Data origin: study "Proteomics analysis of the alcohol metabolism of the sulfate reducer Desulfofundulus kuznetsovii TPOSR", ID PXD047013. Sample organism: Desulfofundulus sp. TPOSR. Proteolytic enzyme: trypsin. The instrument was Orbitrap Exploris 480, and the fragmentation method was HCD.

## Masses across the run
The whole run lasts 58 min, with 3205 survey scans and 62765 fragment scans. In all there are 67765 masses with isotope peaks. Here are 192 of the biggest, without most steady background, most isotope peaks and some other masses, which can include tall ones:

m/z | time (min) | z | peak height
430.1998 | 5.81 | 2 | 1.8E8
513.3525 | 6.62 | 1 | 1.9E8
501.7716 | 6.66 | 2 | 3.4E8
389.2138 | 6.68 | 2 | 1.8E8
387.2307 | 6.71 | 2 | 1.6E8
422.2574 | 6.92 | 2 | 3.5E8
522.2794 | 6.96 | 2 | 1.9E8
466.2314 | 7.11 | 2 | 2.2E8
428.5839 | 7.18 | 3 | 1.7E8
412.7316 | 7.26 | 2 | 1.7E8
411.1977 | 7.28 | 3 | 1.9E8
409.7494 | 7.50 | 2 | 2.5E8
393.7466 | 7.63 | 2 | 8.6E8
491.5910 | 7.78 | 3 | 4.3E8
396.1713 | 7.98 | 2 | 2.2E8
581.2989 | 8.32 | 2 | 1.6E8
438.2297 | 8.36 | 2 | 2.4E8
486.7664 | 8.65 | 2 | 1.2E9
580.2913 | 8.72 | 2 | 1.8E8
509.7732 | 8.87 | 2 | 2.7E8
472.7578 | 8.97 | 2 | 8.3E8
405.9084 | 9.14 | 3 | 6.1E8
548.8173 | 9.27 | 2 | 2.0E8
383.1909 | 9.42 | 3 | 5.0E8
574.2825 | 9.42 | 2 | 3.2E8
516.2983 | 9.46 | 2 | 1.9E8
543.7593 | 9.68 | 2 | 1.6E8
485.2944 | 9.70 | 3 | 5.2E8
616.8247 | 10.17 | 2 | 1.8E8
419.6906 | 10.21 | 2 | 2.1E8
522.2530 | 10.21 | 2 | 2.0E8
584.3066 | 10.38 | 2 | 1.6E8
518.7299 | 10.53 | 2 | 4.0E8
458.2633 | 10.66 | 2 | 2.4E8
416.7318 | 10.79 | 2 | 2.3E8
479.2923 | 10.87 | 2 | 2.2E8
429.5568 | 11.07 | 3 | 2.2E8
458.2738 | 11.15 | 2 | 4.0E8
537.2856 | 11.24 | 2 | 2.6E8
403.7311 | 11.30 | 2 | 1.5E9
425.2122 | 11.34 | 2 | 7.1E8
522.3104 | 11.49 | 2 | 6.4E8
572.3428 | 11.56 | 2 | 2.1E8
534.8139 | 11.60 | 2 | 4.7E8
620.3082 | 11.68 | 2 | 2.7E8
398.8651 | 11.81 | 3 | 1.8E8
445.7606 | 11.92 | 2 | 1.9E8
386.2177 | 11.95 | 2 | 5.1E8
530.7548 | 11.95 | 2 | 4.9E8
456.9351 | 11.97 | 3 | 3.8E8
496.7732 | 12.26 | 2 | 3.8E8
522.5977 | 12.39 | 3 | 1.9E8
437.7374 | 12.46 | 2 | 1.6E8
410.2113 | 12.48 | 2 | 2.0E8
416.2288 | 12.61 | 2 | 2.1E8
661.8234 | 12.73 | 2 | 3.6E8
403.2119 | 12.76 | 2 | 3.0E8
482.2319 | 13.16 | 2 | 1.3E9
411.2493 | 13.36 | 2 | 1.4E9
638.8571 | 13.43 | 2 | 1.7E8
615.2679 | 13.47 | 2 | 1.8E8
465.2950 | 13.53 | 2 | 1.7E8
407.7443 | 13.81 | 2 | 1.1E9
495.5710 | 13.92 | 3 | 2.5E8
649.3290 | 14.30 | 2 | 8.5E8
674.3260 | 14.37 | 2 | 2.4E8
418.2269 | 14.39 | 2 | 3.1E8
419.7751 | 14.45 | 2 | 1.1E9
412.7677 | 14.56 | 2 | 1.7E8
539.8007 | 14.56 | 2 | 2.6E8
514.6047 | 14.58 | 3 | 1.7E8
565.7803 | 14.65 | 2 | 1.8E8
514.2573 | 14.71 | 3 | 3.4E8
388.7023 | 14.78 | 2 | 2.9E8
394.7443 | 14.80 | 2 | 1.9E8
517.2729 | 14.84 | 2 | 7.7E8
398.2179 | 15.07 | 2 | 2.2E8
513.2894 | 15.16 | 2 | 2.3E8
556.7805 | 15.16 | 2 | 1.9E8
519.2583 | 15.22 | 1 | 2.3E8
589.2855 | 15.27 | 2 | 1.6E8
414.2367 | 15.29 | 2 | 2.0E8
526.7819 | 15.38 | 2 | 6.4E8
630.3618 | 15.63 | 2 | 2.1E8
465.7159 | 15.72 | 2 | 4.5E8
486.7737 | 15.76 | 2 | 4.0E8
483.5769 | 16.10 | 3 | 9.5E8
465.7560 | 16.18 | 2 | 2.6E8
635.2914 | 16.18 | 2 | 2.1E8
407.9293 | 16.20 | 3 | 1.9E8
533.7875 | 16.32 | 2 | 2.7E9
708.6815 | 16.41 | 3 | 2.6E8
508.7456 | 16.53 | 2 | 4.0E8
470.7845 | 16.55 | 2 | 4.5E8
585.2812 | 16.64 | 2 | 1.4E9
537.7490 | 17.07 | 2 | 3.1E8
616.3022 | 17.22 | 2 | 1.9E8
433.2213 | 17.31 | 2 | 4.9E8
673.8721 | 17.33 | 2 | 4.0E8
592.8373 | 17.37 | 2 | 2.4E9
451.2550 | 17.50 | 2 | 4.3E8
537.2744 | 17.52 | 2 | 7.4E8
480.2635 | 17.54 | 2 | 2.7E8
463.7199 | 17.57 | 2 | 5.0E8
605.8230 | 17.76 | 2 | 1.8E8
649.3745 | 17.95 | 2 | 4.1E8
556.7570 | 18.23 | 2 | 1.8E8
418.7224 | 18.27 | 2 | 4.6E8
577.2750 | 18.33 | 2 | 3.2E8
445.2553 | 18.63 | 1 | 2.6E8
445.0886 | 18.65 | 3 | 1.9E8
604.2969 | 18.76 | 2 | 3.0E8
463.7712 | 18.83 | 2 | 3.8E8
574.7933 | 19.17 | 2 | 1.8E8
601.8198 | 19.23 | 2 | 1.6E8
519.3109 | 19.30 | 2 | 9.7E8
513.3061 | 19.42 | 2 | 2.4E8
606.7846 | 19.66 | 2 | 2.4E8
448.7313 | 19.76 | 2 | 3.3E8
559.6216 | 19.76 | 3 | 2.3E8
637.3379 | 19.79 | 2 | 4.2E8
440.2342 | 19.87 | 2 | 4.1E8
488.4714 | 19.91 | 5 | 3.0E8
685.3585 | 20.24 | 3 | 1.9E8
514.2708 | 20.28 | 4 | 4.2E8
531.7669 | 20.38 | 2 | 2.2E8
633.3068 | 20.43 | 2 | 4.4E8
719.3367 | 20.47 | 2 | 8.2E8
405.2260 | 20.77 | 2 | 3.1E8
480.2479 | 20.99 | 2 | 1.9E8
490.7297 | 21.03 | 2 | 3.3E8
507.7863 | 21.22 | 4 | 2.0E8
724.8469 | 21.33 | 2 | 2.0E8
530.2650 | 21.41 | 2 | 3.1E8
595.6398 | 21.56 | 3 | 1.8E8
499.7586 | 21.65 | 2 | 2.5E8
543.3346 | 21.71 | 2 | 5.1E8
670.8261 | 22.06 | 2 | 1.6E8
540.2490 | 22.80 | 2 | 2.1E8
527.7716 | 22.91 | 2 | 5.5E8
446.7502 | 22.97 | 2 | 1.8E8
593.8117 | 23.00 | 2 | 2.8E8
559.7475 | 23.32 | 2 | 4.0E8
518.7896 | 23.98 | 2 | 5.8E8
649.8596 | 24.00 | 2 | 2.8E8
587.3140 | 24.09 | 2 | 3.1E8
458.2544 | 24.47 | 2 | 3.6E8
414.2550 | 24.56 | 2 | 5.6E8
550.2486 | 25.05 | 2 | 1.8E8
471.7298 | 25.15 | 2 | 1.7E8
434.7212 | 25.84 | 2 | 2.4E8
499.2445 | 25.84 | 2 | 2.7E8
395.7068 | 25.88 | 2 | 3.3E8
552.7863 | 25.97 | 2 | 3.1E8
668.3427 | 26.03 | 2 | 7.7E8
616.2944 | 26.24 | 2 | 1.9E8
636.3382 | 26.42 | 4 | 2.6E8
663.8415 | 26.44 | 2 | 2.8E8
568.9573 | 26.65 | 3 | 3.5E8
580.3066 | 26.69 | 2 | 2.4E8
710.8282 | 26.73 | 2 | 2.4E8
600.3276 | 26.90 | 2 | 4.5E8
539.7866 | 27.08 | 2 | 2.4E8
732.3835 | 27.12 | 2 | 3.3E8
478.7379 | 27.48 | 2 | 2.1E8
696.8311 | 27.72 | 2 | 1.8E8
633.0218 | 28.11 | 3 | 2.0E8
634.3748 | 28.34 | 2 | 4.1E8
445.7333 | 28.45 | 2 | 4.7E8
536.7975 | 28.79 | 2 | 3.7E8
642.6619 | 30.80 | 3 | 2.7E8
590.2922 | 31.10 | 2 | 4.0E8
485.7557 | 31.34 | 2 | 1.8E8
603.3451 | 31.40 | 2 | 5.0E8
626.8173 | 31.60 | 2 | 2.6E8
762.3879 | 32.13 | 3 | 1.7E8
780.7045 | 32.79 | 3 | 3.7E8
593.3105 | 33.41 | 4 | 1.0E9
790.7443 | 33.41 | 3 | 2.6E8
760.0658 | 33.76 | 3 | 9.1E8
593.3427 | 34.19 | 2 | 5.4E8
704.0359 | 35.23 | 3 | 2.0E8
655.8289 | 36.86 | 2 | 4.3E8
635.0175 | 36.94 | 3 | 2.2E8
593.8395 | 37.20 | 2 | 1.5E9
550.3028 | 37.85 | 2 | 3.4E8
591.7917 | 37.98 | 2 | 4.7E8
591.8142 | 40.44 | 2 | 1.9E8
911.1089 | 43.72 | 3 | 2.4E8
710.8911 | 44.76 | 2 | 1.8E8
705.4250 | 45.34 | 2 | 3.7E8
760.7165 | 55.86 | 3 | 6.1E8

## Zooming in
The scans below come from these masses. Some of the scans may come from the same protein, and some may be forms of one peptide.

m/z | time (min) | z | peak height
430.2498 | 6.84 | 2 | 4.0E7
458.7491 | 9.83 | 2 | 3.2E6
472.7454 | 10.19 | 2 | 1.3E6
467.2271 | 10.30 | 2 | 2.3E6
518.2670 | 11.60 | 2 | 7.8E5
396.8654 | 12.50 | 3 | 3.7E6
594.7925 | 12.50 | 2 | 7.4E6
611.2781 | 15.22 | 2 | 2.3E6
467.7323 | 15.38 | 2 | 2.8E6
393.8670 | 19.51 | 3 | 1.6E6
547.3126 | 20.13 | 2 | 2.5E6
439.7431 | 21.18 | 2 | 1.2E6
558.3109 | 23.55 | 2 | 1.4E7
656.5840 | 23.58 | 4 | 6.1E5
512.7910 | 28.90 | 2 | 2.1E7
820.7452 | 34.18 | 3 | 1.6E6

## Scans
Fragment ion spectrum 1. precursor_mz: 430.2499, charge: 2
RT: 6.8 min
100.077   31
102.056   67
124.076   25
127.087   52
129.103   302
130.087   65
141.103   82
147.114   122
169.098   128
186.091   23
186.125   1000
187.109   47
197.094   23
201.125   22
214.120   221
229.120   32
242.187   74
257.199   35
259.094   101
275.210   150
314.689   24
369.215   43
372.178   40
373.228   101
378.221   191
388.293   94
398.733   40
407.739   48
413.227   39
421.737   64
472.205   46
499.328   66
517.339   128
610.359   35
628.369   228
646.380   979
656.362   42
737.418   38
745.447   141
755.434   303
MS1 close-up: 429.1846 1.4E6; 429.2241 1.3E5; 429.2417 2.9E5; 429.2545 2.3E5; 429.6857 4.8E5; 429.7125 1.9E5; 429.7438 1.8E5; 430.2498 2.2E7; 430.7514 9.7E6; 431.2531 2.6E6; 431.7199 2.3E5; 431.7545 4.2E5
ID: NVEEIKK
Certainty: 99%
Protein: Probable transaldolase (tal, A0A1M6KCQ2, Desulfofundulus thermosubterraneus)
Peak annotations:
100.077   31 unknown
102.056   67 E immonium
124.076   25 unknown
127.087   52 unknown
129.103   302 y1-H2O
130.087   65 y1-NH3
141.103   82 unknown
147.114   122 y1
169.098   128 unknown
186.091   23 unknown
186.125   1000 a2
187.109   47 unknown
197.094   23 b2-NH3
201.125   22 int VE-CO
214.120   221 b2
229.120   32 int VE
242.187   74 int IK
257.199   35 y2-H2O
259.094   101 int EE
275.210   150 y2
314.689   24 y5-H2O++
369.215   43 unknown
372.178   40 int EEI
373.228   101 y6++
378.221   191 unknown
388.293   94 y3
398.733   40 unknown
407.739   48 unknown
413.227   39 unknown
421.737   64 p-NH3++
472.205   46 b4
499.328   66 y4-H2O
517.339   128 y4
610.359   35 unknown
628.369   228 y5-H2O
646.380   979 y5
656.362   42 unknown
737.418   38 unknown
745.447   141 y6
755.434   303 unknown

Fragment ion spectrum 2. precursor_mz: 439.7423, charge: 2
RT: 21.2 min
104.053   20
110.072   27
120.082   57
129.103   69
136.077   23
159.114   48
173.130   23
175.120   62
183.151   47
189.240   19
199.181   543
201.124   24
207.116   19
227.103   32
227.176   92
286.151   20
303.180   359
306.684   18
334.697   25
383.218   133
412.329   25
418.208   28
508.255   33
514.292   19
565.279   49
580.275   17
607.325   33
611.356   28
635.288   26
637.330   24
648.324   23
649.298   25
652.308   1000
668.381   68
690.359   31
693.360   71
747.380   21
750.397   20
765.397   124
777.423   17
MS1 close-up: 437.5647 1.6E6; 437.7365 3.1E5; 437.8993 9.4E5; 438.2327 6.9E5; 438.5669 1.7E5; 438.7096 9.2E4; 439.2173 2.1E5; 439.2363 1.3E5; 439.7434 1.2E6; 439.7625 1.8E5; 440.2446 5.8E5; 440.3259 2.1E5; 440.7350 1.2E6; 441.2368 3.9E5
ID: LISFDQR
Certainty: 99%
Protein: C4-dicarboxylate-binding protein DctP (SAMN02745219_01625, A0A1M6G534, Desulfofundulus thermosubterraneus)
Peak annotations:
104.053   20 unknown
110.072   27 unknown
120.082   57 F immonium
129.103   69 unknown
136.077   23 unknown
159.114   48 unknown
173.130   23 int IS-CO
175.120   62 y1
183.151   47 unknown
189.240   19 unknown
199.181   543 a2
201.124   24 int IS
207.116   19 unknown
227.103   32 unknown
227.176   92 b2
286.151   20 y2-NH3
303.180   359 y2
306.684   18 unknown
334.697   25 unknown
383.218   133 unknown
412.329   25 unknown
418.208   28 y3
508.255   33 unknown
514.292   19 unknown
565.279   49 y4
580.275   17 unknown
607.325   33 unknown
611.356   28 unknown
635.288   26 y5-NH3
637.330   24 unknown
648.324   23 unknown
649.298   25 unknown
652.308   1000 y5
668.381   68 unknown
690.359   31 unknown
693.360   71 unknown
747.380   21 y6-H2O
750.397   20 unknown
765.397   124 y6
777.423   17 unknown

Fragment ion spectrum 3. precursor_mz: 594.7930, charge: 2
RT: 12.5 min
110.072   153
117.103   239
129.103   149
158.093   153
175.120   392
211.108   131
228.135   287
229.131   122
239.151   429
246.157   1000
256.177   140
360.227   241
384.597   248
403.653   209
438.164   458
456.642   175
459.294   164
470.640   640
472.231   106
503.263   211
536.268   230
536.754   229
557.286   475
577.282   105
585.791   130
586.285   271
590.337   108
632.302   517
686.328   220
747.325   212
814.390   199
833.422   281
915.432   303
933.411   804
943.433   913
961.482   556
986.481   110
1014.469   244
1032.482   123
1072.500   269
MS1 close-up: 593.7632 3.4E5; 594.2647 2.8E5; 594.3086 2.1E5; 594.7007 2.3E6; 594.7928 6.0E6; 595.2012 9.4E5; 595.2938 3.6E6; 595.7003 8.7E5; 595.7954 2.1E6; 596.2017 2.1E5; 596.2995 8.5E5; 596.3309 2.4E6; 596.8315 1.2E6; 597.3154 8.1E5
ID: RREDQEEAR
Certainty: 98%
Protein: DEAD/DEAH box helicase (GFC01_00860, A0A6N7INE7, Desulfofundulus thermobenzoicus)
Peak annotations:
110.072   153 unknown
117.103   239 unknown
129.103   149 unknown
158.093   153 y1-NH3
175.120   392 y1
211.108   131 unknown
228.135   287 unknown
229.131   122 y2-NH3
239.151   429 unknown
246.157   1000 y2
256.177   140 unknown
360.227   241 unknown
384.597   248 unknown
403.653   209 unknown
438.164   458 unknown
456.642   175 unknown
459.294   164 unknown
470.640   640 unknown
472.231   106 unknown
503.263   211 unknown
536.268   230 unknown
536.754   229 unknown
557.286   475 b4
577.282   105 unknown
585.791   130 p-H2O++
586.285   271 p-NH3++
590.337   108 unknown
632.302   517 y5
686.328   220 unknown
747.325   212 y6
814.390   199 b6
833.422   281 unknown
915.432   303 a7
933.411   804 unknown
943.433   913 b7
961.482   556 unknown
986.481   110 unknown
1014.469   244 b8
1032.482   123 y8
1072.500   269 unknown

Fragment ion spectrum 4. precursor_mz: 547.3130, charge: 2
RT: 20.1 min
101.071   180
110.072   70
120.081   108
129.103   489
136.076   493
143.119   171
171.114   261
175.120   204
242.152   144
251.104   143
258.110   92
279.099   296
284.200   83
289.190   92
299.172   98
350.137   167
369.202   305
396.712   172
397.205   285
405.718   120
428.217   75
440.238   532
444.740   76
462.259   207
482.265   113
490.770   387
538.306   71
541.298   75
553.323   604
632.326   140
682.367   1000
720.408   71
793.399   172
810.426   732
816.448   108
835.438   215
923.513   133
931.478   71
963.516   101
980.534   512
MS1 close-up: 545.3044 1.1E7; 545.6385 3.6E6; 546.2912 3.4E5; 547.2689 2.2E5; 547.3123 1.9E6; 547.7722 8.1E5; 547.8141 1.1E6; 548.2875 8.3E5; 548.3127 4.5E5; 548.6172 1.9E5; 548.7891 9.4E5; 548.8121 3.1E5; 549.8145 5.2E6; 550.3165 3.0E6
ID: IGLQELAGHR
Certainty: 99%
Protein: Formylmethanofuran dehydrogenase, subunit E (SAMN02745219_02682, A0A1M6JRN0, Desulfofundulus thermosubterraneus)
Peak annotations:
101.071   180 Q immonium
110.072   70 H immonium
120.081   108 unknown
129.103   489 unknown
136.076   493 unknown
143.119   171 a2
171.114   261 b2
175.120   204 y1
242.152   144 int LQ
251.104   143 unknown
258.110   92 int QE
279.099   296 unknown
284.200   83 b3
289.190   92 unknown
299.172   98 int GLQ
350.137   167 unknown
369.202   305 y3
396.712   172 y7-H2O++
397.205   285 y7-NH3++
405.718   120 y7++
428.217   75 int GLQE
440.238   532 y4
444.740   76 unknown
462.259   207 y8++
482.265   113 unknown
490.770   387 y9++
538.306   71 p-H2O++
541.298   75 b5
553.323   604 y5
632.326   140 unknown
682.367   1000 y6
720.408   71 unknown
793.399   172 y7-NH3
810.426   732 y7
816.448   108 unknown
835.438   215 unknown
923.513   133 y8
931.478   71 unknown
963.516   101 unknown
980.534   512 y9

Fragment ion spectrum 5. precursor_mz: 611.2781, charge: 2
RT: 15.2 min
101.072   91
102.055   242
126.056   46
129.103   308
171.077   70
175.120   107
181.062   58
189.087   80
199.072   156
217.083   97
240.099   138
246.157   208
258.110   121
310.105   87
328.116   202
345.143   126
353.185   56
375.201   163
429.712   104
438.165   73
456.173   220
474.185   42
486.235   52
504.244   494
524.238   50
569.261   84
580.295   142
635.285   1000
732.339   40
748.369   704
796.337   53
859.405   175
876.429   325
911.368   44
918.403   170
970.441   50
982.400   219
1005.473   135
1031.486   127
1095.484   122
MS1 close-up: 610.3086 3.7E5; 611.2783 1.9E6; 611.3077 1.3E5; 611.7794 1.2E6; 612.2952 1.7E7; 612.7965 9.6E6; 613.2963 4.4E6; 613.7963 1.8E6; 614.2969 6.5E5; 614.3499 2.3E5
ID: ESEQLMEEAR
Certainty: 99%
Protein: Ribonuclease J (rnj, A0A1M6B740, Desulfofundulus thermosubterraneus)
Peak annotations:
101.072   91 Q immonium
102.055   242 a1
126.056   46 unknown
129.103   308 unknown
171.077   70 unknown
175.120   107 y1
181.062   58 unknown
189.087   80 a2
199.072   156 b2-H2O
217.083   97 b2
240.099   138 int EQ-H2O
246.157   208 y2
258.110   121 int EQ
310.105   87 unknown
328.116   202 b3-H2O
345.143   126 int SEQ
353.185   56 unknown
375.201   163 y3
429.712   104 y7-H2O++
438.165   73 unknown
456.173   220 b4-H2O
474.185   42 b4
486.235   52 y4-H2O
504.244   494 y4
524.238   50 unknown
569.261   84 b5-H2O
580.295   142 unknown
635.285   1000 y5
732.339   40 unknown
748.369   704 y6
796.337   53 unknown
859.405   175 y7-NH3
876.429   325 y7
911.368   44 unknown
918.403   170 unknown
970.441   50 unknown
982.400   219 unknown
1005.473   135 y8
1031.486   127 unknown
1095.484   122 unknown

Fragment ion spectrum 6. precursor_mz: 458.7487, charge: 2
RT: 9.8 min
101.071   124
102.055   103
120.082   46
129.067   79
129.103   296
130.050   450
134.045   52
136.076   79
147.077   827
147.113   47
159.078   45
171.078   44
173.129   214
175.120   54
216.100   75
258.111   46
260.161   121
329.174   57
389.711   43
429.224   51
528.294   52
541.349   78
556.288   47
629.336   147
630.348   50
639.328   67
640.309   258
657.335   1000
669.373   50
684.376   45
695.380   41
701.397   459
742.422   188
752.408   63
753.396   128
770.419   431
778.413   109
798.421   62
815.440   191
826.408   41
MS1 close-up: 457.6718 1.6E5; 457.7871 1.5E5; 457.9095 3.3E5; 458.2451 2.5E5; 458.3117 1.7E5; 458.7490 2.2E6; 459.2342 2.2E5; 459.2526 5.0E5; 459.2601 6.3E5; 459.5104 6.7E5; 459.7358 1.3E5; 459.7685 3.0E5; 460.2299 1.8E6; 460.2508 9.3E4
ID: TNGRVEIQ
Certainty: 99%
Protein: C4-dicarboxylate-binding protein DctP (SAMN02745219_01625, A0A1M6G534, Desulfofundulus thermosubterraneus)
Peak annotations:
101.071   124 Q immonium
102.055   103 E immonium
120.082   46 unknown
129.067   79 y1-H2O
129.103   296 unknown
130.050   450 y1-NH3
134.045   52 unknown
136.076   79 unknown
147.077   827 y1
147.113   47 unknown
159.078   45 unknown
171.078   44 unknown
173.129   214 unknown
175.120   54 unknown
216.100   75 b2
258.111   46 unknown
260.161   121 y2
329.174   57 b6++
389.711   43 unknown
429.224   51 b4
528.294   52 b5
541.349   78 unknown
556.288   47 unknown
629.336   147 a6
630.348   50 unknown
639.328   67 b6-H2O
640.309   258 b6-NH3
657.335   1000 b6
669.373   50 unknown
684.376   45 y6-NH3
695.380   41 unknown
701.397   459 y6
742.422   188 a7
752.408   63 b7-H2O
753.396   128 b7-NH3
770.419   431 b7
778.413   109 unknown
798.421   62 y7-NH3
815.440   191 y7
826.408   41 unknown

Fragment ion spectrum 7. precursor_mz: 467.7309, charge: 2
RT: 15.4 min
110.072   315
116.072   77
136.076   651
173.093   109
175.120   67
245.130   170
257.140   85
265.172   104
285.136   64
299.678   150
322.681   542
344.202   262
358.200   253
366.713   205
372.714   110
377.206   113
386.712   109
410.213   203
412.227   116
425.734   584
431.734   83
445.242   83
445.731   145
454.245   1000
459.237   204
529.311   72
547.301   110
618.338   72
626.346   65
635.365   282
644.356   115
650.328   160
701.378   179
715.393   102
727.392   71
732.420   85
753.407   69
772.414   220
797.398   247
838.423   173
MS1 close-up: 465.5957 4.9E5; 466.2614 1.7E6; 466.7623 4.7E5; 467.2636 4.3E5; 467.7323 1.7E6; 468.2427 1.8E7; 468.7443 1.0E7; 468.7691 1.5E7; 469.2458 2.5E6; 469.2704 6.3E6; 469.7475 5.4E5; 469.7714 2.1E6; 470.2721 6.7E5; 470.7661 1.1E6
ID: HFNDFVR
Certainty: 50%
Protein: DEAD/DEAH box helicase (GFC01_00860, A0A6N7INE7, Desulfofundulus thermobenzoicus), if the peptide is right
Peak annotations:
110.072   315 H immonium
116.072   77 unknown
136.076   651 unknown
173.093   109 unknown
175.120   67 y1
245.130   170 unknown
257.140   85 a2
265.172   104 unknown
285.136   64 b2
299.678   150 unknown
322.681   542 unknown
344.202   262 unknown
358.200   253 unknown
366.713   205 unknown
372.714   110 unknown
377.206   113 unknown
386.712   109 unknown
410.213   203 unknown
412.227   116 unknown
425.734   584 unknown
431.734   83 unknown
445.242   83 unknown
445.731   145 unknown
454.245   1000 unknown
459.237   204 unknown
529.311   72 unknown
547.301   110 unknown
618.338   72 unknown
626.346   65 unknown
635.365   282 unknown
644.356   115 unknown
650.328   160 y5
701.378   179 unknown
715.393   102 unknown
727.392   71 unknown
732.420   85 unknown
753.407   69 unknown
772.414   220 unknown
797.398   247 y6
838.423   173 unknown

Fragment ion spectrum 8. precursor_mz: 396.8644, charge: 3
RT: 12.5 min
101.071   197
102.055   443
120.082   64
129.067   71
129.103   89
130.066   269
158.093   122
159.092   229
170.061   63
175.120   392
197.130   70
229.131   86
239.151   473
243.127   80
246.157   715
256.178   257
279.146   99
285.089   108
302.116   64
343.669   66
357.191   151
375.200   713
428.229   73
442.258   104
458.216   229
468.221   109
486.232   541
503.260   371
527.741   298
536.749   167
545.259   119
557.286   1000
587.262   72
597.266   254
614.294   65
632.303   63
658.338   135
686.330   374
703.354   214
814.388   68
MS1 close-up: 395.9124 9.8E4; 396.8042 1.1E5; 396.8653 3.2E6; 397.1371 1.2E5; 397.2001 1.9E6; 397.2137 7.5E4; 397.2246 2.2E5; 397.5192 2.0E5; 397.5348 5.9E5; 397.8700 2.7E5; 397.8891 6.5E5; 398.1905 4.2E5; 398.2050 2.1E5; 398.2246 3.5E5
Same neutral mass as scan 3, in a different charge state and at about the same time. Shared peaks include that scan's b4, b6, y1, y2 and y5.
ID: RREDQEEAR
Certainty: 95%
Protein: DEAD/DEAH box helicase (GFC01_00860, A0A6N7INE7, Desulfofundulus thermobenzoicus)
Peak annotations:
101.071   197 Q immonium
102.055   443 E immonium
120.082   64 unknown
129.067   71 unknown
129.103   89 unknown
130.066   269 unknown
158.093   122 y1-NH3
159.092   229 unknown
170.061   63 unknown
175.120   392 y1
197.130   70 unknown
229.131   86 y2-NH3
239.151   473 unknown
243.127   80 unknown
246.157   715 y2
256.178   257 unknown
279.146   99 b4++
285.089   108 unknown
302.116   64 unknown
343.669   66 unknown
357.191   151 y3-H2O
375.200   713 y3
428.229   73 unknown
442.258   104 b3
458.216   229 unknown
468.221   109 unknown
486.232   541 y4-H2O
503.260   371 unknown
527.741   298 unknown
536.749   167 unknown
545.259   119 unknown
557.286   1000 b4
587.262   72 unknown
597.266   254 unknown
614.294   65 y5-H2O
632.303   63 y5
658.338   135 unknown
686.330   374 unknown
703.354   214 unknown
814.388   68 b6

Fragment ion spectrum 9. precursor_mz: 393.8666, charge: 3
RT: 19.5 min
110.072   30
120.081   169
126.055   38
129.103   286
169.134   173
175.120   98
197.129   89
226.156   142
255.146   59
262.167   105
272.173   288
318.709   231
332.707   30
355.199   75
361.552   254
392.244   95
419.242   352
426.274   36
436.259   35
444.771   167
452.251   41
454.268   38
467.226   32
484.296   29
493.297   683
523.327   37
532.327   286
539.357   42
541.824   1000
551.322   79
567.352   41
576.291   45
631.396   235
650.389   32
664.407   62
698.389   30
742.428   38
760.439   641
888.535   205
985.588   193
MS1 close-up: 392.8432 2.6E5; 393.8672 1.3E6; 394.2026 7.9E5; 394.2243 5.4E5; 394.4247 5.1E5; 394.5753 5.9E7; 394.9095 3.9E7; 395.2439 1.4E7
ID: VFDELHTYR
Certainty: 45%
Protein: DEAD/DEAH box helicase (GFC01_00860, A0A6N7INE7, Desulfofundulus thermobenzoicus), if the peptide is right
Peak annotations:
110.072   30 H immonium
120.081   169 F immonium
126.055   38 unknown
129.103   286 unknown
169.134   173 unknown
175.120   98 y1
197.129   89 unknown
226.156   142 unknown
255.146   59 unknown
262.167   105 unknown
272.173   288 unknown
318.709   231 unknown
332.707   30 unknown
355.199   75 unknown
361.552   254 unknown
392.244   95 unknown
419.242   352 unknown
426.274   36 unknown
436.259   35 unknown
444.771   167 unknown
452.251   41 unknown
454.268   38 unknown
467.226   32 y7++
484.296   29 unknown
493.297   683 unknown
523.327   37 unknown
532.327   286 unknown
539.357   42 unknown
541.824   1000 unknown
551.322   79 unknown
567.352   41 unknown
576.291   45 y4
631.396   235 unknown
650.389   32 unknown
664.407   62 unknown
698.389   30 unknown
742.428   38 unknown
760.439   641 unknown
888.535   205 unknown
985.588   193 unknown

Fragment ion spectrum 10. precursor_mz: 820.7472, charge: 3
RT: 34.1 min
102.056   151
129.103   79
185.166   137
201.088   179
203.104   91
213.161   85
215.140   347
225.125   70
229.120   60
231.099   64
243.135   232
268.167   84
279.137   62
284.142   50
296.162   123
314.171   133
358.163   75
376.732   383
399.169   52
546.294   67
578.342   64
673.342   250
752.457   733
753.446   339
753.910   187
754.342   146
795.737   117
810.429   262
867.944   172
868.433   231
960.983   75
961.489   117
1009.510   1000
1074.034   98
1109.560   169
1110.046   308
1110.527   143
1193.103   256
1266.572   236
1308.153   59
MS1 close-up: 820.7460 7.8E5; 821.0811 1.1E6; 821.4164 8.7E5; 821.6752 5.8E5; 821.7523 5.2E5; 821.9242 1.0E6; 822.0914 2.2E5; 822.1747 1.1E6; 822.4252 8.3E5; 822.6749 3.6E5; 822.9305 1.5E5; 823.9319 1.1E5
ID: ELAEPWDNPGWQLGDPGAPVRR
Certainty: 90%
Protein: GTP cyclohydrolase 1 type 2 homolog (SAMN02745219_03360, A0A1M6M826, Desulfofundulus thermosubterraneus)
Peak annotations:
102.056   151 a1
129.103   79 unknown
185.166   137 unknown
201.088   179 int AE
203.104   91 unknown
213.161   85 unknown
215.140   347 a2
225.125   70 b2-H2O
229.120   60 unknown
231.099   64 unknown
243.135   232 b2
268.167   84 int APV
279.137   62 unknown
284.142   50 int PW
296.162   123 b3-H2O
314.171   133 b3
358.163   75 unknown
376.732   383 y7++
399.169   52 int PWD
546.294   67 unknown
578.342   64 int PGAPVR
673.342   250 unknown
752.457   733 y7
753.446   339 unknown
753.910   187 unknown
754.342   146 unknown
795.737   117 unknown
810.429   262 y15++
867.944   172 y16++
868.433   231 unknown
960.983   75 y17++
961.489   117 y17++ M+1
1009.510   1000 y18++
1074.034   98 y19++
1109.560   169 unknown
1110.046   308 unknown
1110.527   143 unknown
1193.103   256 unknown
1266.572   236 unknown
1308.153   59 unknown

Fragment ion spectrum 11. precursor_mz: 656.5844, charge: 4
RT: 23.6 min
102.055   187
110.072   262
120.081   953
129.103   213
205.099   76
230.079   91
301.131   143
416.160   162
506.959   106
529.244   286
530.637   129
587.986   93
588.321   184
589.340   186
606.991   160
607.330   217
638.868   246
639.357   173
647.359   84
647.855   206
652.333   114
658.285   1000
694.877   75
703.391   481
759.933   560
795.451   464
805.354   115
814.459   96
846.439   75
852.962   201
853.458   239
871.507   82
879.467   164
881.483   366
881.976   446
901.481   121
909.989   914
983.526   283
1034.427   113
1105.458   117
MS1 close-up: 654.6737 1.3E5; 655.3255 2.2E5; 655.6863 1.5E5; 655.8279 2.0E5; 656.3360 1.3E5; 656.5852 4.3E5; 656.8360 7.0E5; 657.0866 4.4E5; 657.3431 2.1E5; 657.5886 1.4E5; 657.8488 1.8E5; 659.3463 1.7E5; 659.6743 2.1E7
ID: HYDLEFGGDALEVHRDAIRPGQK
Certainty: 99%
Protein: Adenine phosphoribosyltransferase (apt, A0A1M6LXN9, Desulfofundulus thermosubterraneus)
Peak annotations:
102.055   187 E immonium
110.072   262 H immonium
120.081   953 F immonium
129.103   213 y1-H2O
205.099   76 int FG
230.079   91 int GGD
301.131   143 b2
416.160   162 b3
506.959   106 y13+++
529.244   286 b4
530.637   129 y14+++
587.986   93 y16+++
588.321   184 y16+++ M+1
589.340   186 y10++
606.991   160 y17+++
607.330   217 y17+++ M+1
638.868   246 y11++
639.357   173 unknown
647.359   84 unknown
647.855   206 unknown
652.333   114 p-NH3++++
658.285   1000 b5
694.877   75 y12-NH3++
703.391   481 y12++
759.933   560 y13++
795.451   464 y14++
805.354   115 b6
814.459   96 unknown
846.439   75 unknown
852.962   201 y15++
853.458   239 y15++ M+1
871.507   82 unknown
879.467   164 unknown
881.483   366 y16++
881.976   446 unknown
901.481   121 y17-NH3++
909.989   914 y17++
983.526   283 y18++
1034.427   113 b9
1105.458   117 b10

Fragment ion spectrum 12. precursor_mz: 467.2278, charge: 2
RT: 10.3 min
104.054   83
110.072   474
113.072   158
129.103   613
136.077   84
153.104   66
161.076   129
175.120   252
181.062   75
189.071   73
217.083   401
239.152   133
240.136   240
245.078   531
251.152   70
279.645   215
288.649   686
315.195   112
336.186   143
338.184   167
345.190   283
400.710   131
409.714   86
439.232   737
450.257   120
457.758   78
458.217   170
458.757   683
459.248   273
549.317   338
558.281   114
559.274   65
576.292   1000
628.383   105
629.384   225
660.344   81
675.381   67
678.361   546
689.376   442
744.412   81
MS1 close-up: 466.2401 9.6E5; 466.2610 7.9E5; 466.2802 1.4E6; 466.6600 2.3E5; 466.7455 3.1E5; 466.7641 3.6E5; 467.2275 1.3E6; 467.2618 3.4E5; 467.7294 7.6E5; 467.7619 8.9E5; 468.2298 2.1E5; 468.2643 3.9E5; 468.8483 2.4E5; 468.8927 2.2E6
ID: DELHTYR
Certainty: 99%
Protein: DEAD/DEAH box helicase (GFC01_00860, A0A6N7INE7, Desulfofundulus thermobenzoicus)
Peak annotations:
104.054   83 unknown
110.072   474 H immonium
113.072   158 unknown
129.103   613 unknown
136.077   84 Y immonium
153.104   66 unknown
161.076   129 unknown
175.120   252 y1
181.062   75 unknown
189.071   73 unknown
217.083   401 a2
239.152   133 unknown
240.136   240 unknown
245.078   531 b2
251.152   70 int LH
279.645   215 y4-H2O++
288.649   686 y4++
315.195   112 unknown
336.186   143 y5-H2O++
338.184   167 y2
345.190   283 y5++
400.710   131 y6-H2O++
409.714   86 y6++
439.232   737 y3
450.257   120 unknown
457.758   78 unknown
458.217   170 p-H2O++
458.757   683 unknown
459.248   273 unknown
549.317   338 unknown
558.281   114 y4-H2O
559.274   65 unknown
576.292   1000 y4
628.383   105 unknown
629.384   225 unknown
660.344   81 unknown
675.381   67 unknown
678.361   546 unknown
689.376   442 y5
744.412   81 unknown

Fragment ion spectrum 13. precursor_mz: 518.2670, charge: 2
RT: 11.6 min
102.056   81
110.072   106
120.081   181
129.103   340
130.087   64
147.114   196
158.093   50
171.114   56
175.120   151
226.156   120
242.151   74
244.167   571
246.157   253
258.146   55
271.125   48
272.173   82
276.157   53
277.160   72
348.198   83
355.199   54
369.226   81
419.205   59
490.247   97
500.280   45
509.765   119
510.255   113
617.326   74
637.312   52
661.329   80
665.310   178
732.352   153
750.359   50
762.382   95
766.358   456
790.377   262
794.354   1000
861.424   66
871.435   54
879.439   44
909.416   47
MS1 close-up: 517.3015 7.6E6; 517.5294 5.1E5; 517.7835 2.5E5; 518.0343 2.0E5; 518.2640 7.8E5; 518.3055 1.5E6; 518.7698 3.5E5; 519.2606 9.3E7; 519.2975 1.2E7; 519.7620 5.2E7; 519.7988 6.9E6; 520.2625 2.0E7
ID: FRDIEEAR
Certainty: 98%
Protein: Histidinol-phosphatase (SAMN02745219_00960, A0A1M6DLH7, Desulfofundulus thermosubterraneus)
Peak annotations:
102.056   81 E immonium
110.072   106 unknown
120.081   181 F immonium
129.103   340 unknown
130.087   64 unknown
147.114   196 unknown
158.093   50 y1-NH3
171.114   56 unknown
175.120   151 y1
226.156   120 unknown
242.151   74 unknown
244.167   571 unknown
246.157   253 y2
258.146   55 unknown
271.125   48 unknown
272.173   82 unknown
276.157   53 unknown
277.160   72 unknown
348.198   83 unknown
355.199   54 unknown
369.226   81 unknown
419.205   59 b3
490.247   97 unknown
500.280   45 unknown
509.765   119 unknown
510.255   113 unknown
617.326   74 y5
637.312   52 unknown
661.329   80 b5
665.310   178 unknown
732.352   153 y6
750.359   50 unknown
762.382   95 a6
766.358   456 unknown
790.377   262 b6
794.354   1000 unknown
861.424   66 b7
871.435   54 y7-NH3
879.439   44 unknown
909.416   47 unknown

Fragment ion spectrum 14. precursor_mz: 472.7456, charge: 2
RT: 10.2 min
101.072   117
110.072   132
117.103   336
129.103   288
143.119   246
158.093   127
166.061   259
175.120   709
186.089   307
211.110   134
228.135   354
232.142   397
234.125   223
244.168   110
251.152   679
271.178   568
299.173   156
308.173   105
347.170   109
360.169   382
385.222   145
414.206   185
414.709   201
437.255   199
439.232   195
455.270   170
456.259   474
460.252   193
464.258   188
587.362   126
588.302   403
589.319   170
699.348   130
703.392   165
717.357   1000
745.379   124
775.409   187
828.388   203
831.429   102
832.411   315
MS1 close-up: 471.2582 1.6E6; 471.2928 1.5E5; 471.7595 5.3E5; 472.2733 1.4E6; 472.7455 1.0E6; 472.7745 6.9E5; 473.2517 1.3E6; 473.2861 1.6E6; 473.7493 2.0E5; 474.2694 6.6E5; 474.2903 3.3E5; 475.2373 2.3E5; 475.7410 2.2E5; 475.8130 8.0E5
ID: VQEGALDGR
Certainty: 99%
Protein: HD domain-containing protein (SAMN02745219_00186, A0A1M6ALR8, Desulfofundulus thermosubterraneus)
Peak annotations:
101.072   117 Q immonium
110.072   132 unknown
117.103   336 unknown
129.103   288 unknown
143.119   246 unknown
158.093   127 y1-NH3
166.061   259 unknown
175.120   709 y1
186.089   307 unknown
211.110   134 b2-NH3
228.135   354 b2
232.142   397 y2
234.125   223 unknown
244.168   110 unknown
251.152   679 unknown
271.178   568 unknown
299.173   156 unknown
308.173   105 unknown
347.170   109 y3
360.169   382 unknown
385.222   145 unknown
414.206   185 b4
414.709   201 unknown
437.255   199 unknown
439.232   195 unknown
455.270   170 unknown
456.259   474 unknown
460.252   193 y4
464.258   188 unknown
587.362   126 unknown
588.302   403 unknown
589.319   170 unknown
699.348   130 y7-H2O
703.392   165 unknown
717.357   1000 y7
745.379   124 unknown
775.409   187 unknown
828.388   203 y8-NH3
831.429   102 unknown
832.411   315 unknown

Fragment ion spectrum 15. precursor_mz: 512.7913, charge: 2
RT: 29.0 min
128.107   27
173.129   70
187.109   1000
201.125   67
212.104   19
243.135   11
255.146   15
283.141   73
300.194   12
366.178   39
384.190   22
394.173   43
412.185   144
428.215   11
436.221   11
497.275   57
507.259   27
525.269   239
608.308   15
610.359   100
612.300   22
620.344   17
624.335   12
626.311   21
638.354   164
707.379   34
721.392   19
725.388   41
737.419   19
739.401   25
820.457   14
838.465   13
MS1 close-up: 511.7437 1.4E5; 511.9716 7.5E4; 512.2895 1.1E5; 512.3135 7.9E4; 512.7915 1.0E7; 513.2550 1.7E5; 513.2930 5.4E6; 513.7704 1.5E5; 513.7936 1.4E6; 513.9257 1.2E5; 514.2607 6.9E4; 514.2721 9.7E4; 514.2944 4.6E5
ID: VTAPLAGDLPA
Certainty: 65%
Protein: DUF2344 domain-containing protein (GFC01_03565, A0A6N7IMZ2, Desulfofundulus thermobenzoicus), if the peptide is right
Peak annotations:
128.107   27 unknown
173.129   70 a2
187.109   1000 y2
201.125   67 b2
212.104   19 unknown
243.135   11 unknown
255.146   15 unknown
283.141   73 unknown
300.194   12 y3
366.178   39 unknown
384.190   22 unknown
394.173   43 unknown
412.185   144 unknown
428.215   11 unknown
436.221   11 unknown
497.275   57 unknown
507.259   27 unknown
525.269   239 y6-H2O
608.308   15 unknown
610.359   100 b7
612.300   22 unknown
620.344   17 unknown
624.335   12 unknown
626.311   21 unknown
638.354   164 y7-H2O
707.379   34 b8-H2O
721.392   19 unknown
725.388   41 b8
737.419   19 unknown
739.401   25 unknown
820.457   14 b9-H2O
838.465   13 b9

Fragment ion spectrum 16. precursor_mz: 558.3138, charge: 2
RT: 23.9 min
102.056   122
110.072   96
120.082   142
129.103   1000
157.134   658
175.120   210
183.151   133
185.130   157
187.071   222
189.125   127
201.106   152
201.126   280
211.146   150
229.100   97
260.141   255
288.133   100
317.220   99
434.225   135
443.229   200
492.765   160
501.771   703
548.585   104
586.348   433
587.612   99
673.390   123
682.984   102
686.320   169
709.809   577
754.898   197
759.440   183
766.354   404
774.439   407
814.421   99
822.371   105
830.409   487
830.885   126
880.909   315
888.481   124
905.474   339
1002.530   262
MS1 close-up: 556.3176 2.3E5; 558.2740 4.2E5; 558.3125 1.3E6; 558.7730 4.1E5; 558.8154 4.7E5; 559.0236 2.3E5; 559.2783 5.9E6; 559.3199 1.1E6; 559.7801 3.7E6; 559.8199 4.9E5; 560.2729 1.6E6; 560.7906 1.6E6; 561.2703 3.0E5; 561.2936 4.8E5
ID: IPMTGEGLKAV
Certainty: 99%
Protein: Probable transaldolase (tal, A0A1M6KCQ2, Desulfofundulus thermosubterraneus)
Peak annotations:
102.056   122 E immonium
110.072   96 unknown
120.082   142 unknown
129.103   1000 unknown
157.134   658 unknown
175.120   210 unknown
183.151   133 a2
185.130   157 unknown
187.071   222 unknown
189.125   127 y2
201.106   152 unknown
201.126   280 unknown
211.146   150 b2
229.100   97 unknown
260.141   255 unknown
288.133   100 unknown
317.220   99 y3
434.225   135 unknown
443.229   200 b4
492.765   160 y10-H2O++
501.771   703 y10++
548.585   104 unknown
586.348   433 unknown
587.612   99 unknown
673.390   123 y7
682.984   102 unknown
686.320   169 b7
709.809   577 unknown
754.898   197 unknown
759.440   183 unknown
766.354   404 unknown
774.439   407 y8
814.421   99 unknown
822.371   105 unknown
830.409   487 unknown
830.885   126 unknown
880.909   315 unknown
888.481   124 unknown
905.474   339 y9
1002.530   262 y10

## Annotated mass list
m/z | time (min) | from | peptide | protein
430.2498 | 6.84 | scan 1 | NVEEIKK | tal
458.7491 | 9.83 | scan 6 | TNGRVEIQ | C4-dicarboxylate-binding protein DctP (A0A1M6G534)
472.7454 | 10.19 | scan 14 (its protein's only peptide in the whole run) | VQEGALDGR | HD domain-containing protein (A0A1M6ALR8) (rests on one peptide)
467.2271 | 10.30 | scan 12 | DELHTYR | DEAD/DEAH box helicase (A0A6N7INE7)
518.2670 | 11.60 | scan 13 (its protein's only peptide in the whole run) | FRDIEEAR | Histidinol-phosphatase (A0A1M6DLH7) (rests on one peptide)
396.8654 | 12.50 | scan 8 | RREDQEEAR | DEAD/DEAH box helicase (A0A6N7INE7)
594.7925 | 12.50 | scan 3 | RREDQEEAR | DEAD/DEAH box helicase (A0A6N7INE7)
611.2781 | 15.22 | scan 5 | ESEQLMEEAR | rnj
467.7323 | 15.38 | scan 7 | HFNDFVR (only a guess) | DEAD/DEAH box helicase (A0A6N7INE7), if the peptide is right
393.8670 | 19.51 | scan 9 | VFDELHTYR (only a guess) | DEAD/DEAH box helicase (A0A6N7INE7), if the peptide is right
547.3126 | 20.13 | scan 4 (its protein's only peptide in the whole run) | IGLQELAGHR | Formylmethanofuran dehydrogenase, subunit E (A0A1M6JRN0) (rests on one peptide)
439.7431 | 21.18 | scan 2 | LISFDQR | C4-dicarboxylate-binding protein DctP (A0A1M6G534)
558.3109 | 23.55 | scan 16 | IPMTGEGLKAV | tal
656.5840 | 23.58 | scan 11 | HYDLEFGGDALEVHRDAIRPGQK | apt
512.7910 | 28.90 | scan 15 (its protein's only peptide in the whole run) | VTAPLAGDLPA (uncertain) | DUF2344 domain-containing protein (A0A6N7IMZ2), if the peptide is right (rests on one peptide)
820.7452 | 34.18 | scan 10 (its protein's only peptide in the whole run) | ELAEPWDNPGWQLGDPGAPVRR | GTP cyclohydrolase 1 type 2 homolog (A0A1M6M826) (rests on one peptide)

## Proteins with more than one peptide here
- Scans 1 and 16: 2 peptides of Probable transaldolase (tal, A0A1M6KCQ2, Desulfofundulus thermosubterraneus). These scans cover residues 9-15 and 84-94 of its 215 residues.
- Scans 2 and 6: 2 peptides of C4-dicarboxylate-binding protein DctP (SAMN02745219_01625, A0A1M6G534, Desulfofundulus thermosubterraneus). These scans cover residues 68-75 and 107-113 of its 340 residues.
- Scans 3, 8 and 12: 2 peptides of DEAD/DEAH box helicase (GFC01_00860, A0A6N7INE7, Desulfofundulus thermobenzoicus). These scans cover residues 209-215 and 1142-1150 of its 1671 residues. Scans 7 and 9 may belong here too.